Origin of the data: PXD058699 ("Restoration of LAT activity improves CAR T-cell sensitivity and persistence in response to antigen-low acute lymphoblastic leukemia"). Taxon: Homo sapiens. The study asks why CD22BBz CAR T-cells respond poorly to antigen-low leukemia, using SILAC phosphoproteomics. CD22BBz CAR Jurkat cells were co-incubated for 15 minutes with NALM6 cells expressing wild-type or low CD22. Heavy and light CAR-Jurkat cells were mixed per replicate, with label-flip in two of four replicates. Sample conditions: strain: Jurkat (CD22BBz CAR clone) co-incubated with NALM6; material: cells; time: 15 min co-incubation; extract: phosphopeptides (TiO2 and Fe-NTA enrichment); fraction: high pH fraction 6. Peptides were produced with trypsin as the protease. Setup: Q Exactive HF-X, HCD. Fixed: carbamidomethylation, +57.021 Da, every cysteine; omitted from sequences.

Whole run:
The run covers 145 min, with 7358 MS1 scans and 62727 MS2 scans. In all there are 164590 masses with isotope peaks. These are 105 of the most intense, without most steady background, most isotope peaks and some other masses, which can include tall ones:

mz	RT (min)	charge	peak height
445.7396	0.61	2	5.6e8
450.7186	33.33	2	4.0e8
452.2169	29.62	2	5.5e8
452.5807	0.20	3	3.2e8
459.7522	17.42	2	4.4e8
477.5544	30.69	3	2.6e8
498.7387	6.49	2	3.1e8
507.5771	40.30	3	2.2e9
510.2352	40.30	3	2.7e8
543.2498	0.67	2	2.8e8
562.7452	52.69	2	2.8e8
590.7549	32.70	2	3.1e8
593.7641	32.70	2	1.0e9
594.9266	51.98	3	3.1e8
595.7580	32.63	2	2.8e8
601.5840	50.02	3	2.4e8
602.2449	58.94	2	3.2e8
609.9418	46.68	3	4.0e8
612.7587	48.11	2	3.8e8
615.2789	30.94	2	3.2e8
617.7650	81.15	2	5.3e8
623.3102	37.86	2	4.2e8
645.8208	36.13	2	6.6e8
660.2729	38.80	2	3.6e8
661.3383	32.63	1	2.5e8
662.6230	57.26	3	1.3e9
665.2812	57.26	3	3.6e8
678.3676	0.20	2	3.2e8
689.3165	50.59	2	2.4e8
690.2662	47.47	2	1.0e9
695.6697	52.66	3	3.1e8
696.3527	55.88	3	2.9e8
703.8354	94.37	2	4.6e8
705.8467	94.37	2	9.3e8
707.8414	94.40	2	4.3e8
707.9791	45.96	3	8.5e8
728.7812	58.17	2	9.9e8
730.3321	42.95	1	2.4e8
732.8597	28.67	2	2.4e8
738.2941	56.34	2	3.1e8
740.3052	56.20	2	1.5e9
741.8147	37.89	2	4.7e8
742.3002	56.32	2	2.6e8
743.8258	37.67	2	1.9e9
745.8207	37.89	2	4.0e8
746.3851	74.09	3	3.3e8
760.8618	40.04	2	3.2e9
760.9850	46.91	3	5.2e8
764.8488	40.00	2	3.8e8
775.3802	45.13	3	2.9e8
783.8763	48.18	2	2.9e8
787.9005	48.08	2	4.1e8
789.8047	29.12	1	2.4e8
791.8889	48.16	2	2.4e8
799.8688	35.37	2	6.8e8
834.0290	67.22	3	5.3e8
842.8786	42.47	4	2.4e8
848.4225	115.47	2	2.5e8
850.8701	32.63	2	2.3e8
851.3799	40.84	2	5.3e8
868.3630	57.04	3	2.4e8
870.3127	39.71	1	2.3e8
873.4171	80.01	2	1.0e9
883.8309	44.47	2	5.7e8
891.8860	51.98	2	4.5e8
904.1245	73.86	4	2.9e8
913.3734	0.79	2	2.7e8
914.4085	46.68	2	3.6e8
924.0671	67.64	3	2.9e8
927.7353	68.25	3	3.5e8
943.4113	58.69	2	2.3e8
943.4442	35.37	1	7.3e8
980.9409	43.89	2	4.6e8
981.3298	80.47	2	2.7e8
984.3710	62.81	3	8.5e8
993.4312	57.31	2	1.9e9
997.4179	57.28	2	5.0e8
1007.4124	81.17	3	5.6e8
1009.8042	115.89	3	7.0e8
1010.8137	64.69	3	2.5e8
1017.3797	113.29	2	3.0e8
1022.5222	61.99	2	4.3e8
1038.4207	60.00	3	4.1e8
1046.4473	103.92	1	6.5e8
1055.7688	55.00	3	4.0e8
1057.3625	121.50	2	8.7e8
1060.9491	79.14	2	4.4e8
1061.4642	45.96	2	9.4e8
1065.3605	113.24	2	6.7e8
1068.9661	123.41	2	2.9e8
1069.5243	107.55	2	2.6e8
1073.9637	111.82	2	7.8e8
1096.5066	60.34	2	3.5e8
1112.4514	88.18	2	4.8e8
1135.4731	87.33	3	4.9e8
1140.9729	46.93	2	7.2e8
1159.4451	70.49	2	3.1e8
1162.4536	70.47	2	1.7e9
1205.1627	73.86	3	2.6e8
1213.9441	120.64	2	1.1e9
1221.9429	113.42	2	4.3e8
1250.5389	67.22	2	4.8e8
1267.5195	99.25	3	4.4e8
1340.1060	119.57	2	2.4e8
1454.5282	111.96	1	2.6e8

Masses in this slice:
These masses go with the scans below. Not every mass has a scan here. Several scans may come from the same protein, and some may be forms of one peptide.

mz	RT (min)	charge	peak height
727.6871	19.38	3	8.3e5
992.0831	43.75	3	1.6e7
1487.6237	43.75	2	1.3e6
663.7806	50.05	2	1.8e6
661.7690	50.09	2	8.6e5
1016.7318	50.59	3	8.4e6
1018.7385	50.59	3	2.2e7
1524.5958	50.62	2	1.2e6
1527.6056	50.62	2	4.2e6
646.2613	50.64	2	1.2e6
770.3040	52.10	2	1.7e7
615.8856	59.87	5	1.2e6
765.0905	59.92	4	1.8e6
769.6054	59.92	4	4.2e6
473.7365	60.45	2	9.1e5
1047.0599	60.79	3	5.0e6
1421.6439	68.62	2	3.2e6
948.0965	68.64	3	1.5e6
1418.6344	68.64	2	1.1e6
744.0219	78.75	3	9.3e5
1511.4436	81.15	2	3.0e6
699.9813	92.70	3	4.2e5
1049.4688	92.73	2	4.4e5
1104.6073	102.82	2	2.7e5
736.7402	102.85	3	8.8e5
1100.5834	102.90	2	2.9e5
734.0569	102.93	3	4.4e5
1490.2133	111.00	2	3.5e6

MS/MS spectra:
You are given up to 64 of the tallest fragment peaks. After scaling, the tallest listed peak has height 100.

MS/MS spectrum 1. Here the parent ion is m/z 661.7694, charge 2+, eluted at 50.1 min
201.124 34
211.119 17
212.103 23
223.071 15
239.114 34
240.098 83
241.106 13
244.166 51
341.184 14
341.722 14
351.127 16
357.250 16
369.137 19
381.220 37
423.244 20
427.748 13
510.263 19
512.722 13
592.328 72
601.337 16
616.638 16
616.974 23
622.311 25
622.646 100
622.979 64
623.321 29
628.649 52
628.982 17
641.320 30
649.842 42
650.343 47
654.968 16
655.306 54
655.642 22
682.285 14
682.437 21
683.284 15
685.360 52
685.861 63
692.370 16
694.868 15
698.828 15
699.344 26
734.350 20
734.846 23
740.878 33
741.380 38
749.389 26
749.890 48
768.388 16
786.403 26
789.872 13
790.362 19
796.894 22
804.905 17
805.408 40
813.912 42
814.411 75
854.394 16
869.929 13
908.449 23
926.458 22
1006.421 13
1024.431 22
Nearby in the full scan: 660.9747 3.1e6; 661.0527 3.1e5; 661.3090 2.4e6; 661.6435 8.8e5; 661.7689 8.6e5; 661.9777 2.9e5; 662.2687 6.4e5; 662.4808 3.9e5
Annotation: y2 (244.17) | y3 (357.25) | b2 (201.12) | y8-H3PO4 (786.40) | y10-H3PO4 (1024.43) | y10-H3PO4++ (512.72) | b4-H3PO4 (341.18)
Putative peptide: TVS(ph)ASS(ph)TGDLPK, 0.40; TVS(ph)AS(ph)STGDLPK, 0.25; TVS(ph)ASST(ph)GDLPK, 0.20
From: SRSF protein kinase 2 (SRPK2, P78362)

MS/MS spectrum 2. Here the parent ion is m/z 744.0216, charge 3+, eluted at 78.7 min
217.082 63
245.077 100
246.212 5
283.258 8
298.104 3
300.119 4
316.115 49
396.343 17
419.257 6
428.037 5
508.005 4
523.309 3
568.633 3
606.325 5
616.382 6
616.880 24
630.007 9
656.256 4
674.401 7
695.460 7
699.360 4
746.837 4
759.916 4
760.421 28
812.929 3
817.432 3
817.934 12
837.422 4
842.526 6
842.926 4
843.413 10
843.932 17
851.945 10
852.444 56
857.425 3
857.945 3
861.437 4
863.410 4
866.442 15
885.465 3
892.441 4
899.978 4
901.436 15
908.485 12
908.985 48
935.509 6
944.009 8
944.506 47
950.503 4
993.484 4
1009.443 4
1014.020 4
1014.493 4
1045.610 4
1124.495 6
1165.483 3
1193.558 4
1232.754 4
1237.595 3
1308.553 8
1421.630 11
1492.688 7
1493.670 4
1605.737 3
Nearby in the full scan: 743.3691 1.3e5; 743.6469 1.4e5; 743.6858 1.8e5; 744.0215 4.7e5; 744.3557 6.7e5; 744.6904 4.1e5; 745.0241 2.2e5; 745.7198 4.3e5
Annotation: y2 (283.26) | y3 (396.34) | y6 (695.46) | y7 (842.53) | y10 (1232.75) | y10++ (616.88) | y11++ (674.40) | y13++ (760.42) | y14++ (817.93) | y15++ (901.44) | y17++ (993.48) | b2 (245.08) | b3 (316.12) | y15-H3PO4++ (852.44) | y15-H2O++ (892.44) | y16-H3PO4++ (908.99) | y17-H3PO4++ (944.51) | b3-H2O (298.10) | a2 (217.08) | LK(+4) internal (246.21) | PSD internal (300.12)
Putative peptide: DEALS(ph)DGDDLR(+6)DFPSDLK(+4)K(+4), 0.99
From: DNA repair protein complementing XP-C cells (XPC, Q01831)

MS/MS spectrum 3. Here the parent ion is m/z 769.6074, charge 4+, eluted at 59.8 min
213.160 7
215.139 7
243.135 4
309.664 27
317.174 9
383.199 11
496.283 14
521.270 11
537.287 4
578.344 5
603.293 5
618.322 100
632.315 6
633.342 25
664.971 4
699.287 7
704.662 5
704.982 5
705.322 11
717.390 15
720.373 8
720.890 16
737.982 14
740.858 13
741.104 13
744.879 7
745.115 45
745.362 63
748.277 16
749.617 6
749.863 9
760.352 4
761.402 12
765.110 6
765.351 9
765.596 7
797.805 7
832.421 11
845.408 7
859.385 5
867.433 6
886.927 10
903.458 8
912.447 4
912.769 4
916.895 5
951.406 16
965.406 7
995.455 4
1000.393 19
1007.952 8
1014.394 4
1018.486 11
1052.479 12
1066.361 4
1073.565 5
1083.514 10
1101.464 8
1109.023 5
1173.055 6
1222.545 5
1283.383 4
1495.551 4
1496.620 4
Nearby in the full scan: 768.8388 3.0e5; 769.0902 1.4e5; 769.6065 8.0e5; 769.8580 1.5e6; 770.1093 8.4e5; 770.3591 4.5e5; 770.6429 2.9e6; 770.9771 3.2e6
Annotation: y3 (383.20) | y4 (496.28) | y5 (633.34) | y5++ (317.17) | y6 (761.40) | y10++ (603.29) | y16+++ (664.97) | b2 (243.14) | b7 (867.43) | b9 (1083.51) | b14++ (845.41) | b18++ (1101.46) | b15-H3PO4++ (886.93) | b17-H3PO4++ (995.46) | b18-H3PO4++ (1052.48) | b19-H3PO4++ (1109.02) | b20-H3PO4++ (1173.06) | a2 (215.14) | p-H3PO4++++ (745.12) | p-H2O++++ (765.11) | p-NH3++++ (765.35) | p-H3PO4++++ M+1 (745.36) | p-NH3++++ M+1 (765.60)
Putative peptide: LESYR(+6)PDTDLSR(+6)EDT(ph)GCNLQHISDR(+6), 0.65; LESYR(+6)PDTDLS(ph)R(+6)EDTGCNLQHISDR(+6), 0.20
From: Cyclin-Y (CCNY, Q8ND76)

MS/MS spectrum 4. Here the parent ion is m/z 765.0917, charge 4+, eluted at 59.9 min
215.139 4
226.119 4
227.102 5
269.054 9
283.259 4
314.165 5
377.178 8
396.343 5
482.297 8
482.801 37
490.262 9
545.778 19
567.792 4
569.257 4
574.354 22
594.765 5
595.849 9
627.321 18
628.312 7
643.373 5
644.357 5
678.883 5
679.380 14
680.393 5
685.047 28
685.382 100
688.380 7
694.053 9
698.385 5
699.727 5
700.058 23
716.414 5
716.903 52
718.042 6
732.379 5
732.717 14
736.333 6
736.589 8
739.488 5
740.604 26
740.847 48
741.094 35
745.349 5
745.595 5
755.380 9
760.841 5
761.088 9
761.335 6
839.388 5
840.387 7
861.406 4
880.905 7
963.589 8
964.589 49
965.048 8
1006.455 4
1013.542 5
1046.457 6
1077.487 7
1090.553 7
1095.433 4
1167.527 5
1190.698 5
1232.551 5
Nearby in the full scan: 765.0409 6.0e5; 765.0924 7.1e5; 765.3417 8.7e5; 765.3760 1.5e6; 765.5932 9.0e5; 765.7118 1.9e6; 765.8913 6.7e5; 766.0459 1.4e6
Annotation: y3 (377.18) | y4 (490.26) | y5 (627.32) | y5++ (314.17) | y6 (755.38) | b7 (861.41) | b9 (1077.49) | b14++ (839.39) | b18++ (1095.43) | b15-H3PO4++ (880.91) | b18-H3PO4++ (1046.46) | a2 (215.14)
Putative peptide: LESYRPDTDLSREDT(ph)GCNLQHISDR, 0.60; LESYRPDTDLS(ph)REDTGCNLQHISDR, 0.20
From: Cyclin-Y (CCNY, Q8ND76)

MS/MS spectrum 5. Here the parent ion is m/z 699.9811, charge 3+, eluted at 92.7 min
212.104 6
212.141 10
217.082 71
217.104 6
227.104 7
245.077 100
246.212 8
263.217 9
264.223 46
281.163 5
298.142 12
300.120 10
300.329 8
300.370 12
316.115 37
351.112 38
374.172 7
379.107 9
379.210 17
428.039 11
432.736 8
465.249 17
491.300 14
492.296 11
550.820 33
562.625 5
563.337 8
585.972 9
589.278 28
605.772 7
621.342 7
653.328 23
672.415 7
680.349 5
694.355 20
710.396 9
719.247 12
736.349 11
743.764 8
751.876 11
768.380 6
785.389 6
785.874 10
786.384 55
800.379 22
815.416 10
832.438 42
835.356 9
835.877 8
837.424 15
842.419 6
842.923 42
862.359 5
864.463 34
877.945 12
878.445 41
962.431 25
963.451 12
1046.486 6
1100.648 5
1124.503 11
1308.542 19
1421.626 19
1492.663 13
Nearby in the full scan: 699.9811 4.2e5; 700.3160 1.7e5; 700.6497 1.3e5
Compared with scan 2, this peptide measures about 132.12 Da lighter. Shared peaks include that scan's b2 and b3. Shifted by that mass, divided by the ion's charge: scan 2's y3 to 264.22 (y2 here), y6 to 563.34 (y5 here), y7 to 710.40 (y6 here), y10 to 1100.65 (y9 here), y10++ to 550.82 (y9++ here).
Annotation: y2 (264.22) | y5 (563.34) | y6 (710.40) | y9 (1100.65) | y9++ (550.82) | y12++ (694.36) | y13++ (751.88) | y14++ (835.36) | b2 (245.08) | b3 (316.12) | y2-H2O (246.21) | y14-H3PO4++ (786.38) | y15-H3PO4++ (842.92) | y16-H3PO4++ (878.45) | a2 (217.08) | PSD internal (300.12)
Putative peptide: DEALS(ph)DGDDLR(+6)DFPSDLK(+4), 0.99
From: DNA repair protein complementing XP-C cells (XPC, Q01831)

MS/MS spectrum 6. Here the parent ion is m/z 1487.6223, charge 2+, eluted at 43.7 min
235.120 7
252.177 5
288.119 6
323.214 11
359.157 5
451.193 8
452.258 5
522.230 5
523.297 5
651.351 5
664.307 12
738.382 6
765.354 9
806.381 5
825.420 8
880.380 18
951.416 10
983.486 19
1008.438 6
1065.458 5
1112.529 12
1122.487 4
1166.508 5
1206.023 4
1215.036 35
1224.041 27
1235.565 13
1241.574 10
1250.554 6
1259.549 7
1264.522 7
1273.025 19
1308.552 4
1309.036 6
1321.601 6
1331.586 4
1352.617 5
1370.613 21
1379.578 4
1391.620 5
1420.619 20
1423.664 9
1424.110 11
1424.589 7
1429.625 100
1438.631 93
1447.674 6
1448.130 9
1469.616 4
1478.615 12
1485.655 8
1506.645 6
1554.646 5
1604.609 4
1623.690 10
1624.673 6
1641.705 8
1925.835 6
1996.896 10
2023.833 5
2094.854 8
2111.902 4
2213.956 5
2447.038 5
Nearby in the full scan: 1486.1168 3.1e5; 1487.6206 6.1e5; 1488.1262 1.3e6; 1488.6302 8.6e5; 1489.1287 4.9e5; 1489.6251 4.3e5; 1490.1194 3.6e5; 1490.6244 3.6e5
Annotation: y2 (252.18) | y3 (323.21) | y4 (452.26) | y5 (523.30) | y6 (651.35) | y7 (738.38) | y8 (825.42) | y10 (983.49) | y11 (1112.53) | y12 (1241.57) | y13 (1370.61) | y14 (1485.66) | y20 (2023.83) | y21 (2094.85) | y25++ (1273.03) | y26++ (1308.55) | y28++ (1379.58) | b3 (288.12) | b4 (359.16) | b7 (664.31) | b8 (765.35) | b9 (880.38) | b10 (951.42) | b11 (1008.44) | b12 (1065.46) | b13 (1122.49) | b14 (1235.57) | b17 (1604.61) | y13-H2O (1352.62) | y15-H3PO4 (1554.65) | y16-H3PO4 (1641.71) | y20-H3PO4 (1925.84) | y21-H3PO4 (1996.90) | y22-H3PO4 (2111.90) | y25-H3PO4++ (1224.04) | y25-NH3++ (1264.52) | y26-H3PO4++ (1259.55) | b16-H3PO4 (1391.62) | b17-H3PO4 (1506.65) | p-H3PO4++ (1438.63) | p-H2O++ (1478.62) | PH internal (235.12) | PHTD internal (451.19) | PHTDA internal (522.23)
Putative peptide: SEAAAPHTDAGGGLSS(ph)DEEEGTSSQAEAAR(+6), 0.75; SEAAAPHTDAGGGLS(ph)SDEEEGTSSQAEAAR(+6), 0.25
From: DNA repair protein complementing XP-C cells (XPC, Q01831)

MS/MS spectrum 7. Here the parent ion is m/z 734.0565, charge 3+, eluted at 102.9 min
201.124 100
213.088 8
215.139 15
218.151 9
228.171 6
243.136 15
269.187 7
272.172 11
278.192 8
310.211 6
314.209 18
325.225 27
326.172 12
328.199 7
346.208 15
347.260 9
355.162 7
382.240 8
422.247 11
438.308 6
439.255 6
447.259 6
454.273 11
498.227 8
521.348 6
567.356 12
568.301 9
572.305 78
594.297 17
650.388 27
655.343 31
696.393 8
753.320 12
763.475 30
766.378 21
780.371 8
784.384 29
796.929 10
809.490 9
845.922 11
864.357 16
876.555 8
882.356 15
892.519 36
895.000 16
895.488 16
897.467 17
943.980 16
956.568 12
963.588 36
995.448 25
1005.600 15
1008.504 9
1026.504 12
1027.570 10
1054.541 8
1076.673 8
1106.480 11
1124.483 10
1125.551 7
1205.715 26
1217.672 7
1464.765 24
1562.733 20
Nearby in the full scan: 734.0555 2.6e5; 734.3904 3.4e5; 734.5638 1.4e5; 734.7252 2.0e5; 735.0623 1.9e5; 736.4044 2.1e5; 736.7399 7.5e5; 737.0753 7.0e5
Annotation: y2 (218.15) | y3 (346.21) | y5 (572.31) | y6 (753.32) | y7 (882.36) | y8 (995.45) | y8++ (498.23) | y9 (1124.48) | y13 (1562.73) | y14++ (845.92) | y16++ (943.98) | b2 (201.12) | b3 (314.21) | b9 (963.59) | b10 (1076.67) | b11 (1205.72) | y3-H2O (328.20) | y6-H3PO4 (655.34) | y7-H3PO4 (784.38) | y7-H2O (864.36) | y8-H3PO4 (897.47) | y9-H3PO4 (1026.50) | y9-H2O (1106.48) | y13-H3PO4 (1464.77) | y14-H3PO4++ (796.93) | y16-H3PO4++ (895.00) | EI-CO internal (215.14) | VK internal (228.17) | EI internal (243.14) | LPV internal (310.21) | PVK internal (325.23) | PVE internal (326.17) | PEQ internal (355.16) | LPVK internal (438.31) | PVEI internal (439.26) | PVKPV internal (521.35) | PVEIE internal (568.30) | PVKPVE internal (650.39)
Putative peptide: SLLPVKPVEIEIET(ph)PEQAK, 0.99
From: DNA repair protein complementing XP-C cells (XPC, Q01831)

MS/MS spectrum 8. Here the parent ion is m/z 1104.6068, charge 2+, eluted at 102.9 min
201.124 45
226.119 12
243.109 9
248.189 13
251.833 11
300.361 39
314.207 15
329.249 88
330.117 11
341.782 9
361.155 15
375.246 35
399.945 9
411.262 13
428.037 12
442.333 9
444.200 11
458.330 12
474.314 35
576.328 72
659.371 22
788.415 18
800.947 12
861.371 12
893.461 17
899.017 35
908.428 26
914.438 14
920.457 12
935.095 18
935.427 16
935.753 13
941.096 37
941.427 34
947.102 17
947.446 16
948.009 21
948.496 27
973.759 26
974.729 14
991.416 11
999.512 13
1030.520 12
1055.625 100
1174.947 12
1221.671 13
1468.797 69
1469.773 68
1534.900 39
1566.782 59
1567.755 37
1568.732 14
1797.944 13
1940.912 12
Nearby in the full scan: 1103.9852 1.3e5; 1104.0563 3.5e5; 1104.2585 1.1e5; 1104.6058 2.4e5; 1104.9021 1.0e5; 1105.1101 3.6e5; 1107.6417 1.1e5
Against scan 7, this peptide measures about 8.05 Da heavier. The peaks in common include that scan's b2 and b3. Moved by the same mass, divided by the ion's charge: that scan's y16++ to 948.01.
Annotation: y5 (576.33) | y13 (1566.78) | y15 (1797.94) | y16++ (948.01) | b2 (201.12) | b3 (314.21) | b4 (411.26) | y6-H3PO4 (659.37) | y7-H3PO4 (788.42) | y9-H3PO4 (1030.52) | y13-H3PO4 (1468.80) | y14-H3PO4++ (800.95) | y16-H3PO4++ (899.02) | b14-H3PO4 (1534.90) | p-H3PO4++ (1055.63) | PVK(+4) internal (329.25) | LPVK(+4) internal (442.33)
Putative peptide: SLLPVK(+4)PVEIEIET(ph)PEQAK(+4), 0.99
From: DNA repair protein complementing XP-C cells (XPC, Q01831)

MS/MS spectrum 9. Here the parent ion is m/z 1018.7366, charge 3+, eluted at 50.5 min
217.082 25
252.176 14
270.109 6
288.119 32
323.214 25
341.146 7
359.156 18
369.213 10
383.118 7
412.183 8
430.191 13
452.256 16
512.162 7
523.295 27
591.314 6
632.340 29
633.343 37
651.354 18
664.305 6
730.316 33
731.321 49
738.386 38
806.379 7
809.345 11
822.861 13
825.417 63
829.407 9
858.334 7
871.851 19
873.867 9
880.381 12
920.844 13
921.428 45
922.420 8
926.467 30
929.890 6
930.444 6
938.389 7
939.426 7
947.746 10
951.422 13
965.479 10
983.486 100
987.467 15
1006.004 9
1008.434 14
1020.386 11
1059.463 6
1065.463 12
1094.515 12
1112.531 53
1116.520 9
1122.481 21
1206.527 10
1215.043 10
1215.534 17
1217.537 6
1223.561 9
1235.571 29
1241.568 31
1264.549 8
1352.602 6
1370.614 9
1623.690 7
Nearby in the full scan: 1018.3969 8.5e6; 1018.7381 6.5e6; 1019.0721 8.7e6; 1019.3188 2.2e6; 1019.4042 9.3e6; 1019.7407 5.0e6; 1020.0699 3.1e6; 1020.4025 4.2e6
Annotation: y2 (252.18) | y3 (323.21) | y4 (452.26) | y5 (523.30) | y6 (651.35) | y7 (738.39) | y8 (825.42) | y9 (926.47) | y10 (983.49) | y11 (1112.53) | y12 (1241.57) | y13 (1370.61) | b2 (217.08) | b3 (288.12) | b4 (359.16) | b5 (430.19) | b7 (664.31) | b9 (880.38) | b10 (951.42) | b11 (1008.43) | b12 (1065.46) | b13 (1122.48) | b14 (1235.57) | y6-H2O (633.34) | y10-H2O (965.48) | y11-H2O (1094.52) | y12-H2O (1223.56) | y13-H2O (1352.60) | b3-H2O (270.11) | b4-H2O (341.15) | b5-H2O (412.18) | b18-H3PO4++ (858.33)
Putative peptide: SEAAAPHTDAGGGLS(ph)S(ph)DEEEGTSSQAEAAR(+6), 0.99
From: DNA repair protein complementing XP-C cells (XPC, Q01831)

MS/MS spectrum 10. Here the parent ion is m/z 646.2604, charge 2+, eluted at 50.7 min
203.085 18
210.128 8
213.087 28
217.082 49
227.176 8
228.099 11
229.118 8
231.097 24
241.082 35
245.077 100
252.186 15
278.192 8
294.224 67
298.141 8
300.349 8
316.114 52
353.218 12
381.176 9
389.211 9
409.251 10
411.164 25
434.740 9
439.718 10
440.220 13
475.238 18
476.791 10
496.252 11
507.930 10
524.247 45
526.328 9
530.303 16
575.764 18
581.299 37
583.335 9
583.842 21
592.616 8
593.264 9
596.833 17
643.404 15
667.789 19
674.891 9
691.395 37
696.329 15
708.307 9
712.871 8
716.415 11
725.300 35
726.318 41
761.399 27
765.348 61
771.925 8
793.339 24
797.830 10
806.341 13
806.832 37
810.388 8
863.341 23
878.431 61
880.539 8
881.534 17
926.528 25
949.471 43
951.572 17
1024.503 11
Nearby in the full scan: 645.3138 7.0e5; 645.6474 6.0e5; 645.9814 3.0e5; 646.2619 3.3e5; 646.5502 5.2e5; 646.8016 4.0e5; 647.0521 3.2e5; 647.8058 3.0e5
Against scan 5, this peptide measures about 806.42 Da lighter. Shared peaks include that scan's b2 and b3. Moved by the same mass: scan 5's y9 to 294.22 (y2 here).
Annotation: y2 (294.22) | y3 (409.25) | y5 (581.30) | y6 (696.33) | b2 (245.08) | b3 (316.11) | y7-H3PO4 (765.35) | y8-H3PO4 (878.43) | y8-H3PO4++ (439.72) | y9-H3PO4 (949.47) | y9-H3PO4++ (475.24) | a2 (217.08)
Putative peptide: DEALS(ph)DGDDLR(+6), 0.99
From: DNA repair protein complementing XP-C cells (XPC, Q01831)

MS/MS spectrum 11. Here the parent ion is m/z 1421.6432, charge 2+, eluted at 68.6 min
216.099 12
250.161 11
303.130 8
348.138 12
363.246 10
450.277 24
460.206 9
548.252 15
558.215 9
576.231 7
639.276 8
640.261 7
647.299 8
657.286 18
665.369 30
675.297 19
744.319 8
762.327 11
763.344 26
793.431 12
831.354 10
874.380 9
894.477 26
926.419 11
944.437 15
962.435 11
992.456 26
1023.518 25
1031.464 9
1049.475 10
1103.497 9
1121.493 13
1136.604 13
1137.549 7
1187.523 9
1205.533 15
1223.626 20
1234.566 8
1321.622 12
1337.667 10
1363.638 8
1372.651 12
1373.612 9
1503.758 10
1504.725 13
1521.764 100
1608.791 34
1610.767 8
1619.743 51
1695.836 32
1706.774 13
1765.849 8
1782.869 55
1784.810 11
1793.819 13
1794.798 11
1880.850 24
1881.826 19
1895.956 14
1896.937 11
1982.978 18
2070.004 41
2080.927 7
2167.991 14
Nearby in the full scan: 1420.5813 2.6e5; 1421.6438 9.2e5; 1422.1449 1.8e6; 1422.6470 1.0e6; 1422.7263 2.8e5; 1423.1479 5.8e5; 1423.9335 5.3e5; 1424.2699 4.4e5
Annotation: y2 (348.14) | y4 (548.25) | y6 (763.34) | y8 (992.46) | y9 (1121.49) | y10 (1234.57) | y11 (1321.62) | y14 (1619.74) | y15 (1706.77) | y16 (1793.82) | y17 (1880.85) | y19 (2080.93) | y20 (2167.99) | b2 (216.10) | b3 (303.13) | b6 (576.23) | b7 (675.30) | b8 (762.33) | b10 (962.44) | b11 (1049.48) | y2-H3PO4 (250.16) | y3-H3PO4 (363.25) | y4-H3PO4 (450.28) | y6-H3PO4 (665.37) | y7-H3PO4 (793.43) | y7-NH3 (874.38) | y8-H3PO4 (894.48) | y9-H3PO4 (1023.52) | y9-H2O (1103.50) | y10-H3PO4 (1136.60) | y11-H3PO4 (1223.63) | y12-H3PO4 (1337.67) | y14-H3PO4 (1521.76) | y15-H3PO4 (1608.79) | y16-H3PO4 (1695.84) | y17-H3PO4 (1782.87) | y18-H3PO4 (1895.96) | y19-H3PO4 (1982.98) | y20-H3PO4 (2070.00) | b6-H2O (558.22) | b7-H2O (657.29) | b8-H2O (744.32) | b9-H2O (831.35) | b10-H2O (944.44) | b11-H2O (1031.46) | b13-H2O (1205.53) | a7 (647.30) | p-H3PO4++ (1372.65)
Putative peptide: SQSSEGVSSLSSSPSNSLETQSQSLS(ph)R(+6), 0.99
From: Ubiquitin conjugation factor E4 B (UBE4B, O95155)

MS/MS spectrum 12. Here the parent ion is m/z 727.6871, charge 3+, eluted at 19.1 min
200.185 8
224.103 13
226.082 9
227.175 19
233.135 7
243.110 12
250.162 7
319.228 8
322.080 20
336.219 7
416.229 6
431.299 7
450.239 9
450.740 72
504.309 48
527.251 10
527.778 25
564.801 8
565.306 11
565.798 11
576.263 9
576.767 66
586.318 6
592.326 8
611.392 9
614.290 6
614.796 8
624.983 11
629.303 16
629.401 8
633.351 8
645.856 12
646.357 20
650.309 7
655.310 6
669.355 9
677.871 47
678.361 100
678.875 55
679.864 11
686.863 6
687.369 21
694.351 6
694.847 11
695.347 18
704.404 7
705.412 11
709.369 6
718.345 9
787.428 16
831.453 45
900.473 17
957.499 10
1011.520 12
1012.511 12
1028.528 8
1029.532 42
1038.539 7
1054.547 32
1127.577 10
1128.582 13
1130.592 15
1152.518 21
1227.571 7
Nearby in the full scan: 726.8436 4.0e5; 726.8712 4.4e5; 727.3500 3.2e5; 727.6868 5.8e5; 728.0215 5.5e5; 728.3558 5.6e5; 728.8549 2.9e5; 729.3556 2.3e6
Annotation: no ion series assigned
Putative peptide: no peptide assigned

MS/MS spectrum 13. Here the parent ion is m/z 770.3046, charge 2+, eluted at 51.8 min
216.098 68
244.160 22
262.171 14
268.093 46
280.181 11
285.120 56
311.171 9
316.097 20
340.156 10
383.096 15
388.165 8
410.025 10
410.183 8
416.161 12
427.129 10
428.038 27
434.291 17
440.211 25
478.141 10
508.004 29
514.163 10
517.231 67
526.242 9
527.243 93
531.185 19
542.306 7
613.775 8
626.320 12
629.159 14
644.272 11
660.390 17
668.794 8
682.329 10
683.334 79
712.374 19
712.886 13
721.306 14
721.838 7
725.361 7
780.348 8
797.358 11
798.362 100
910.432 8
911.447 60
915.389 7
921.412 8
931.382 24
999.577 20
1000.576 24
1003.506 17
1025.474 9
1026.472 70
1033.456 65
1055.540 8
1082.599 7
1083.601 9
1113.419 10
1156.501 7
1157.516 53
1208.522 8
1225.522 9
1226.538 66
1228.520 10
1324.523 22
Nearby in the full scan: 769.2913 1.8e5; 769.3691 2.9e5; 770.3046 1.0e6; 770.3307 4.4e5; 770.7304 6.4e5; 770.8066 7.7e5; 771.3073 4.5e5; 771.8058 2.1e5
Annotation: y2 (280.18) | y3 (440.21) | y4 (527.24) | y5 (626.32) | y6 (683.33) | y7 (798.36) | y8 (911.45) | y9 (1026.47) | y10 (1157.52) | y11 (1324.52) | b2 (216.10) | b3 (383.10) | b5 (629.16) | y2-H2O (262.17) | y7-H2O (780.35) | y11-H3PO4 (1226.54) | y11-H3PO4++ (613.78) | b3-H3PO4 (285.12) | b4-H3PO4 (416.16) | b5-H3PO4 (531.19) | b6-H3PO4 (644.27) | b9-H3PO4 (915.39)
Putative peptide: SQS(ph)MDIDGVSCEK(+4), 0.99
From: Ubiquitin conjugation factor E4 B (UBE4B, O95155)

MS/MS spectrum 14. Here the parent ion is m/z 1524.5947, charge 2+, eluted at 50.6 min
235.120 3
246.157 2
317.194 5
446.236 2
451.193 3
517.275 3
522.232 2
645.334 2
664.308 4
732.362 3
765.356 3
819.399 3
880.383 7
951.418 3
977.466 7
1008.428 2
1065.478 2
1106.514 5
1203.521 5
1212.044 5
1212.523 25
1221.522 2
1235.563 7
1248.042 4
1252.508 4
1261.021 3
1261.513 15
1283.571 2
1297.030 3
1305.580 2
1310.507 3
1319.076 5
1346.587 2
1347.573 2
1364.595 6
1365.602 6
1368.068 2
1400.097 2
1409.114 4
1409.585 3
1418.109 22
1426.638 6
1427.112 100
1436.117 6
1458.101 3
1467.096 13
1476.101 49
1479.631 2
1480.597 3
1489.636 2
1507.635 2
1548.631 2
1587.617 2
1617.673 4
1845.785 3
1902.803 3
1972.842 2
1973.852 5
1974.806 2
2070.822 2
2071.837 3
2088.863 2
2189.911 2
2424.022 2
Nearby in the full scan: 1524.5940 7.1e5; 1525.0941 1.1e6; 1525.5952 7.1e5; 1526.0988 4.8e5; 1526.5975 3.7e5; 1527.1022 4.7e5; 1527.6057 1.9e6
Relative to scan 9, the neutral mass is about 6.01 Da lighter. The peaks in common include scan 9's b7, b9, b10 and b14. Moved by the same mass: that scan's y2 to 246.16, y3 to 317.19, y4 to 446.24, y5 to 517.28, y6 to 645.33.
Annotation: y2 (246.16) | y3 (317.19) | y4 (446.24) | y5 (517.28) | y6 (645.33) | y7 (732.36) | y8 (819.40) | y10 (977.47) | y11 (1106.51) | y13 (1364.60) | y14 (1479.63) | b7 (664.31) | b8 (765.36) | b9 (880.38) | b10 (951.42) | b14 (1235.56) | y13-H2O (1346.59) | y13-NH3 (1347.57) | y21-H3PO4 (2070.82) | y25-H3PO4++ (1261.02) | y13 M+1 (1365.60) | y21-H3PO4 M+1 (2071.84)
Putative peptide: SEAAAPHTDAGGGLS(ph)S(ph)DEEEGTSSQAEAAR, 0.99
From: DNA repair protein complementing XP-C cells (XPC, Q01831)

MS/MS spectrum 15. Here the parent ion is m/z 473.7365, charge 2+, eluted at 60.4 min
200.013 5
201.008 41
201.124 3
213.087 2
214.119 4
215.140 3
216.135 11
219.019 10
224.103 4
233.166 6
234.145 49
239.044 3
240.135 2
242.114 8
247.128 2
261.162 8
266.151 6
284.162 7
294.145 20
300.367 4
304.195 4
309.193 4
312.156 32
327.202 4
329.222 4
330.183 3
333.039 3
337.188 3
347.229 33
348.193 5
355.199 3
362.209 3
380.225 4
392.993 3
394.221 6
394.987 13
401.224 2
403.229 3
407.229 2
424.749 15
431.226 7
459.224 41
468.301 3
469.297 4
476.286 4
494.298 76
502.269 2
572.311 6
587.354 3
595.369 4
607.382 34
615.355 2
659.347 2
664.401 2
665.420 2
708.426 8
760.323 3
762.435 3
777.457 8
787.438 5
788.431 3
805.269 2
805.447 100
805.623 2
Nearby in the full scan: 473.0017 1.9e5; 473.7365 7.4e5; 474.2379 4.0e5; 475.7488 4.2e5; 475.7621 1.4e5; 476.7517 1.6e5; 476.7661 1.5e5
Annotation: y2 (234.15) | y3 (347.23) | y4 (494.30) | y5 (607.38) | y5++ (304.20) | y6 (708.43) | b2 (239.04) | y2-H2O (216.14) | y3-H2O (329.22) | y4-H2O (476.29) | y7-H3PO4 (777.46) | b3-H3PO4 (242.11) | b4-H3PO4 (355.20) | b5-H3PO4 (502.27) | b6-H3PO4 (615.36) | p-H3PO4++ (424.75) | FLS-H2O internal (330.18) | FLS internal (348.19) | TIF internal (362.21)
Putative peptide: AS(ph)TIFLSK, 0.99
From: Cyclin-Y (CCNY, Q8ND76) (or a close relative)

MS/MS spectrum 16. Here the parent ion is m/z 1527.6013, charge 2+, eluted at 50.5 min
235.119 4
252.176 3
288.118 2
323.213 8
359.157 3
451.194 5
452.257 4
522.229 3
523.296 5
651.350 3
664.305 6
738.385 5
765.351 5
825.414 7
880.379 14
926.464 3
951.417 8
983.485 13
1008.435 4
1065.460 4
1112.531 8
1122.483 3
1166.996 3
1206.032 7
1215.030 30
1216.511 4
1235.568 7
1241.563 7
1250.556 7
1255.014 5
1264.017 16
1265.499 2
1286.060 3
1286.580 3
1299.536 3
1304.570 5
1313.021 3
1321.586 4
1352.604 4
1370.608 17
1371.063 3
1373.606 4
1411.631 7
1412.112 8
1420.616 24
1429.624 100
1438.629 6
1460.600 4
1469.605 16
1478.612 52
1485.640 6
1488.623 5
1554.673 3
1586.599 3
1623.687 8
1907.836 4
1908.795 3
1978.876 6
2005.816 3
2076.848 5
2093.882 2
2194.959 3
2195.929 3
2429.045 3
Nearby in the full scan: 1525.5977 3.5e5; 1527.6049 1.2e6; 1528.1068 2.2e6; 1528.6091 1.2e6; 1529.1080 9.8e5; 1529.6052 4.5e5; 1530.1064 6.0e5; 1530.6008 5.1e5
Same neutral mass as scan 9, in a different charge state and at about the same time. Shared peaks include that scan's y6, y7, y8, y9, y10, y11, y12 and y13.
Annotation: y2 (252.18) | y3 (323.21) | y4 (452.26) | y5 (523.30) | y6 (651.35) | y7 (738.39) | y8 (825.41) | y9 (926.46) | y10 (983.49) | y11 (1112.53) | y12 (1241.56) | y13 (1370.61) | y14 (1485.64) | y25++ (1313.02) | b3 (288.12) | b4 (359.16) | b7 (664.31) | b8 (765.35) | b9 (880.38) | b10 (951.42) | b11 (1008.44) | b12 (1065.46) | b13 (1122.48) | b14 (1235.57) | y13-H2O (1352.60) | y15-H3PO4 (1554.67) | y20-H3PO4 (2005.82) | y21-H3PO4 (2076.85) | y25-H3PO4++ (1264.02) | y26-H3PO4++ (1299.54) | b17-H3PO4 (1586.60) | p-H3PO4++ (1478.61) | PH internal (235.12) | PHTD internal (451.19) | PHTDA internal (522.23)
Putative peptide: SEAAAPHTDAGGGLS(ph)S(ph)DEEEGTSSQAEAAR(+6), 0.99
From: DNA repair protein complementing XP-C cells (XPC, Q01831)

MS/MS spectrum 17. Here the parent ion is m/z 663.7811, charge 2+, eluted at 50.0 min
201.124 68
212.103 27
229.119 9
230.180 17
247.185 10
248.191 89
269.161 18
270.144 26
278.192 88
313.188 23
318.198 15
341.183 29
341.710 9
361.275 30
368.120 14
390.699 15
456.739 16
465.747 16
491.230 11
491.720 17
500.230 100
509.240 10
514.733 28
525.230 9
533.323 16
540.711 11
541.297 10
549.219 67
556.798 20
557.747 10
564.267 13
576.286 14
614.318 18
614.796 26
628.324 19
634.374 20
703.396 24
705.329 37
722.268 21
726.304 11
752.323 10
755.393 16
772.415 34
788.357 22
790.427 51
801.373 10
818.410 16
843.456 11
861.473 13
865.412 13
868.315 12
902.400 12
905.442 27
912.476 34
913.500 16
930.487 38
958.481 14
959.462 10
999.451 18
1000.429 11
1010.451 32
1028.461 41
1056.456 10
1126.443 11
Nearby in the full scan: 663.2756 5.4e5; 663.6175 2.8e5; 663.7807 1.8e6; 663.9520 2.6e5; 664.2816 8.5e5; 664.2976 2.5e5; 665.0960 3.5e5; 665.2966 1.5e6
Annotation: y2 (248.19) | y3 (361.28) | y5 (533.32) | y6 (634.37) | y7 (801.37) | y10 (1126.44) | b2 (201.12) | b3 (368.12) | y2-H2O (230.18) | y7-H3PO4 (703.40) | y8-H3PO4 (790.43) | y9-H3PO4 (861.47) | y10-H3PO4 (1028.46) | y10-H3PO4++ (514.73) | y11-H3PO4++ (564.27) | b3-H3PO4 (270.14) | b4-H3PO4 (341.18) | b9-H3PO4 (868.32) | p-H3PO4++ (614.80)
Putative peptide: TVS(ph)ASS(ph)TGDLPK(+4), 0.95
From: SRSF protein kinase 2 (SRPK2, P78362)

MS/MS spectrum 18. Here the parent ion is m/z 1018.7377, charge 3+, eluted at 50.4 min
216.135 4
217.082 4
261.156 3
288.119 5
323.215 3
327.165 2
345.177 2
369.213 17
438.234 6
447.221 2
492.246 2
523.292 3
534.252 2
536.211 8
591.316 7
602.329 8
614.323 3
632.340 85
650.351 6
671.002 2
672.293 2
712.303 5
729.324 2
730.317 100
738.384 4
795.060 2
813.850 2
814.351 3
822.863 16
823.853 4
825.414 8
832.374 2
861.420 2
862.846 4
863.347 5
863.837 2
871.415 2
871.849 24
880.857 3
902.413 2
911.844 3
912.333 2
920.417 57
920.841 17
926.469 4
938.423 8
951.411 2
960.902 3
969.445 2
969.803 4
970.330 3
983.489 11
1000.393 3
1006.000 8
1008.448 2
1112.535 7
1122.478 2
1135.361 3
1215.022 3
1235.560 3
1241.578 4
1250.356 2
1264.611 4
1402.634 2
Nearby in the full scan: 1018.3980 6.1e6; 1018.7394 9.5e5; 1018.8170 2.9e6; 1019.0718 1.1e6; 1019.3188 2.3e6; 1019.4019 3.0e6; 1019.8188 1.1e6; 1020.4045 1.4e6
The same neutral mass as scan 16, at another charge and at about the same time. Recurring here: scan 16's y3, y5, y7, y8, y9, y10, y11 and y12.
Annotation: y3 (323.22) | y5 (523.29) | y7 (738.38) | y8 (825.41) | y9 (926.47) | y10 (983.49) | y10++ (492.25) | y11 (1112.54) | y12 (1241.58) | b2 (217.08) | b3 (288.12) | b10 (951.41) | b11 (1008.45) | b13 (1122.48) | b14 (1235.56)
Putative peptide: SEAAAPHTDAGGGLS(ph)S(ph)DEEEGTSSQAEAAR(+6), 0.90
From: DNA repair protein complementing XP-C cells (XPC, Q01831)

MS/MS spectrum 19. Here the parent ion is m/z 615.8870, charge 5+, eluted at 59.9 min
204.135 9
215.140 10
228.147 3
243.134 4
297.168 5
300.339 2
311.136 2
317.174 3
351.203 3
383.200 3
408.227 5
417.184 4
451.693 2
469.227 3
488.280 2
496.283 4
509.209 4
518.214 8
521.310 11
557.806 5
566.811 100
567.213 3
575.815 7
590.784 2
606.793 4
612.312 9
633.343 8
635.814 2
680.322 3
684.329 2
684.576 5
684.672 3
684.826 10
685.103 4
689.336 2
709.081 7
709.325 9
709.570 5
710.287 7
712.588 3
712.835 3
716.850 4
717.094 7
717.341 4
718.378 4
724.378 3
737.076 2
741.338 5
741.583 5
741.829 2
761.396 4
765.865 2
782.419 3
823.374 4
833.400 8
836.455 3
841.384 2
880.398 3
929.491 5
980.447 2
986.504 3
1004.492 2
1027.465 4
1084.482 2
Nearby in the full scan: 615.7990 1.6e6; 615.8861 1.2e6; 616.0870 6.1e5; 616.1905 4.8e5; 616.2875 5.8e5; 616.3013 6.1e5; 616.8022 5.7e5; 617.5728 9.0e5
Annotation: y3 (383.20) | y4 (496.28) | y5 (633.34) | y5++ (317.17) | y6 (761.40) | b2 (243.13) | a2 (215.14)
Putative peptide: LES(ph)YR(+6)PDTDLSR(+6)EDTGCNLQHISDR(+6), 0.20; LESY(ph)R(+6)PDTDLSR(+6)EDTGCNLQHISDR(+6), 0.15; LESYR(+6)PDT(ph)DLSR(+6)EDTGCNLQHISDR(+6), 0.10; LESYR(+6)PDTDLS(ph)R(+6)EDTGCNLQHISDR(+6), 0.10
From: Cyclin-Y (CCNY, Q8ND76), if the peptide is right

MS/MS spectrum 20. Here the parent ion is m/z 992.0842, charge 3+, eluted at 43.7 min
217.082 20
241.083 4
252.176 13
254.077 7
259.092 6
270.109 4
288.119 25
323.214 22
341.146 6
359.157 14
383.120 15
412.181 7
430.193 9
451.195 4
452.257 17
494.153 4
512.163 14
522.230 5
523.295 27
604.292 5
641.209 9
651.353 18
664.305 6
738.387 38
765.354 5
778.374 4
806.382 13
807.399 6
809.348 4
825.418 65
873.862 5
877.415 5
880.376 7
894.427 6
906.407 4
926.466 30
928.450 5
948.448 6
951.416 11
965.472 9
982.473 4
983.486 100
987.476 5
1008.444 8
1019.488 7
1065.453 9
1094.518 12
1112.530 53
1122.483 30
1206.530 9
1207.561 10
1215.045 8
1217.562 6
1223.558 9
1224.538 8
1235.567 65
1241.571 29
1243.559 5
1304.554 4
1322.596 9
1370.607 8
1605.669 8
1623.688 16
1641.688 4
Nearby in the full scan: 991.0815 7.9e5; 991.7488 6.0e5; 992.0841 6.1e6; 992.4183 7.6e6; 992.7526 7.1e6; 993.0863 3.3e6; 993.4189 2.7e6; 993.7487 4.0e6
Relative to scan 9, this peptide measures about 79.96 Da lighter. Shared peaks include that scan's y6, y7, y8, y9, y10, y11, y12 and y13.
Annotation: y2 (252.18) | y3 (323.21) | y4 (452.26) | y5 (523.30) | y6 (651.35) | y7 (738.39) | y8 (825.42) | y9 (926.47) | y10 (983.49) | y11 (1112.53) | y12 (1241.57) | y13 (1370.61) | b2 (217.08) | b3 (288.12) | b4 (359.16) | b5 (430.19) | b7 (664.31) | b8 (765.35) | b9 (880.38) | b10 (951.42) | b11 (1008.44) | b12 (1065.45) | b13 (1122.48) | b14 (1235.57) | b15 (1322.60) | y8-H2O (807.40) | y10-H2O (965.47) | y11-H2O (1094.52) | y12-H2O (1223.56) | y12-NH3 (1224.54) | y16-H3PO4 (1641.69) | y18-H3PO4++ (906.41) | b3-H2O (270.11) | b4-H2O (341.15) | b5-H2O (412.18) | b14-H2O (1217.56) | EE-H2O internal (241.08) | EE internal (259.09) | PHTD internal (451.20) | PHTDA internal (522.23)
Putative peptide: SEAAAPHTDAGGGLSS(ph)DEEEGTSSQAEAAR(+6), 0.95
From: DNA repair protein complementing XP-C cells (XPC, Q01831)

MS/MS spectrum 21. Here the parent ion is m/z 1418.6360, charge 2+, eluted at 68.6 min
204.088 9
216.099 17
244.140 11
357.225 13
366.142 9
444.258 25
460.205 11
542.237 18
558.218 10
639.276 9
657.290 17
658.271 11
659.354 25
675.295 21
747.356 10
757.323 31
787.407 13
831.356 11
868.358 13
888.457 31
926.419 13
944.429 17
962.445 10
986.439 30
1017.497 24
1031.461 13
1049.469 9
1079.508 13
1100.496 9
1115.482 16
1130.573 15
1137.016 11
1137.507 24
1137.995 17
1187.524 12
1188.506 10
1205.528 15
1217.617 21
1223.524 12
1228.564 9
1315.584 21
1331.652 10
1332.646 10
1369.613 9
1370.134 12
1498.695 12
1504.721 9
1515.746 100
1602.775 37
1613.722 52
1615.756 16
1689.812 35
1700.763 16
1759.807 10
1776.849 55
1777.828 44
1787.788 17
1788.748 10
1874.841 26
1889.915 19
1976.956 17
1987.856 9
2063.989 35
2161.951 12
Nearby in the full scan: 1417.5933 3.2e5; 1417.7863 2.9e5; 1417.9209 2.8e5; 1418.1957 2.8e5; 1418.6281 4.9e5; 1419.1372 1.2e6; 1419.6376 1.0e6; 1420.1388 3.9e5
Compared with scan 11, this peptide measures about 6.01 Da lighter. The peaks in common include that scan's b2, b7, b10 and b11. Moved by the same mass: scan 11's y4 to 542.24, y6 to 757.32, y8 to 986.44, y9 to 1115.48, y10 to 1228.56.
Annotation: y4 (542.24) | y6 (757.32) | y8 (986.44) | y9 (1115.48) | y10 (1228.56) | y11 (1315.58) | y14 (1613.72) | y15 (1700.76) | y16 (1787.79) | y17 (1874.84) | y20 (2161.95) | b2 (216.10) | b7 (675.30) | b10 (962.45) | b11 (1049.47) | b13 (1223.52) | y2-H3PO4 (244.14) | y3-H3PO4 (357.23) | y4-H3PO4 (444.26) | y6-H3PO4 (659.35) | y7-H3PO4 (787.41) | y7-NH3 (868.36) | y8-H3PO4 (888.46) | y9-H3PO4 (1017.50) | y10-H3PO4 (1130.57) | y11-H3PO4 (1217.62) | y12-H3PO4 (1331.65) | y14-H3PO4 (1515.75) | y15-H3PO4 (1602.78) | y16-H3PO4 (1689.81) | y17-H3PO4 (1776.85) | y18-H3PO4 (1889.92) | y19-H3PO4 (1976.96) | y20-H3PO4 (2063.99) | b6-H2O (558.22) | b7-H2O (657.29) | b7-NH3 (658.27) | b9-H2O (831.36) | b10-H2O (944.43) | b11-H2O (1031.46) | b13-H2O (1205.53) | p-H3PO4++ (1369.61) | y12-H3PO4 M+1 (1332.65)
Putative peptide: SQSSEGVSSLSSSPSNSLETQSQSLS(ph)R, 0.98
From: Ubiquitin conjugation factor E4 B (UBE4B, O95155)

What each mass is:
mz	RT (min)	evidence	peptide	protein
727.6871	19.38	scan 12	unlabelled	-
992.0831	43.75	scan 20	SEAAAPHTDAGGGLSS(ph)DEEEGTSSQAEAAR(+6)	XPC
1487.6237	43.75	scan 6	SEAAAPHTDAGGGLSS(ph)DEEEGTSSQAEAAR(+6) (site uncertain)	XPC
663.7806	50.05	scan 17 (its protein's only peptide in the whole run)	TVS(ph)ASS(ph)TGDLPK(+4)	SRPK2 (rests on one peptide)
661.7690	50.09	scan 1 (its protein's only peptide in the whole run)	TVS(ph)ASS(ph)TGDLPK (site uncertain)	SRPK2 (rests on one peptide)
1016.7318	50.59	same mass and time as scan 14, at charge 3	SEAAAPHTDAGGGLS(ph)S(ph)DEEEGTSSQAEAAR	XPC
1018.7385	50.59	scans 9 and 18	SEAAAPHTDAGGGLS(ph)S(ph)DEEEGTSSQAEAAR(+6)	XPC
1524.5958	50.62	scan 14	SEAAAPHTDAGGGLS(ph)S(ph)DEEEGTSSQAEAAR	XPC
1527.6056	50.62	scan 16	SEAAAPHTDAGGGLS(ph)S(ph)DEEEGTSSQAEAAR(+6)	XPC
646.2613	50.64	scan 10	DEALS(ph)DGDDLR(+6)	XPC
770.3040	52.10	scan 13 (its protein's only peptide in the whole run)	SQS(ph)MDIDGVSCEK(+4)	UBE4B (rests on one peptide)
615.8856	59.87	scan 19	LES(ph)YR(+6)PDTDLSR(+6)EDTGCNLQHISDR(+6) (only a guess)	CCNY, if the peptide is right
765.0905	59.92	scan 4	LESYRPDTDLSREDT(ph)GCNLQHISDR (site uncertain)	CCNY
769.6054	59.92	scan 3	LESYR(+6)PDTDLSR(+6)EDT(ph)GCNLQHISDR(+6) (site uncertain)	CCNY
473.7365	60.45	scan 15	AS(ph)TIFLSK	CCNY (or a close relative)
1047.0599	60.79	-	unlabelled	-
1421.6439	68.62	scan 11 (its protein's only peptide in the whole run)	SQSSEGVSSLSSSPSNSLETQSQSLS(ph)R(+6)	UBE4B (rests on one peptide)
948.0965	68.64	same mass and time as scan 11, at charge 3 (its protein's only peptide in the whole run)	SQSSEGVSSLSSSPSNSLETQSQSLS(ph)R(+6)	UBE4B (rests on one peptide)
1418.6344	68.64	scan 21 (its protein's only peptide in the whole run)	SQSSEGVSSLSSSPSNSLETQSQSLS(ph)R	UBE4B (rests on one peptide)
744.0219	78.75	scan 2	DEALS(ph)DGDDLR(+6)DFPSDLK(+4)K(+4)	XPC
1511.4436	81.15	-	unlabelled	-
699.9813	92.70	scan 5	DEALS(ph)DGDDLR(+6)DFPSDLK(+4)	XPC
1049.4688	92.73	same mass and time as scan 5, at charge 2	DEALS(ph)DGDDLR(+6)DFPSDLK(+4)	XPC
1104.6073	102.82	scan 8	SLLPVK(+4)PVEIEIET(ph)PEQAK(+4)	XPC
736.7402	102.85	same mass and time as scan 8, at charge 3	SLLPVK(+4)PVEIEIET(ph)PEQAK(+4)	XPC
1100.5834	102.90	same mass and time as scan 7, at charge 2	SLLPVKPVEIEIET(ph)PEQAK	XPC
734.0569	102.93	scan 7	SLLPVKPVEIEIET(ph)PEQAK	XPC
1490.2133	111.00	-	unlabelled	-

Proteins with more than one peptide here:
- Scans 2, 5, 6, 7, 8, 9, 10, 14, 16, 18 and 20: 5 peptides of DNA repair protein complementing XP-C cells (XPC, Q01831). These scans cover residues 90-108, 156-174 and 869-898 of its 940 residues.
- Scans 3, 4 and 15: 2 peptides of Cyclin-Y (CCNY, Q8ND76). These scans cover residues 23-47 and 65-72 of its 341 residues. 1 of the peptides could also come from a close relative. Scan 19 may belong here too.
- Scans 11, 13 and 21: 2 peptides of Ubiquitin conjugation factor E4 B (UBE4B, O95155). These scans cover residues 76-115 of its 1302 residues.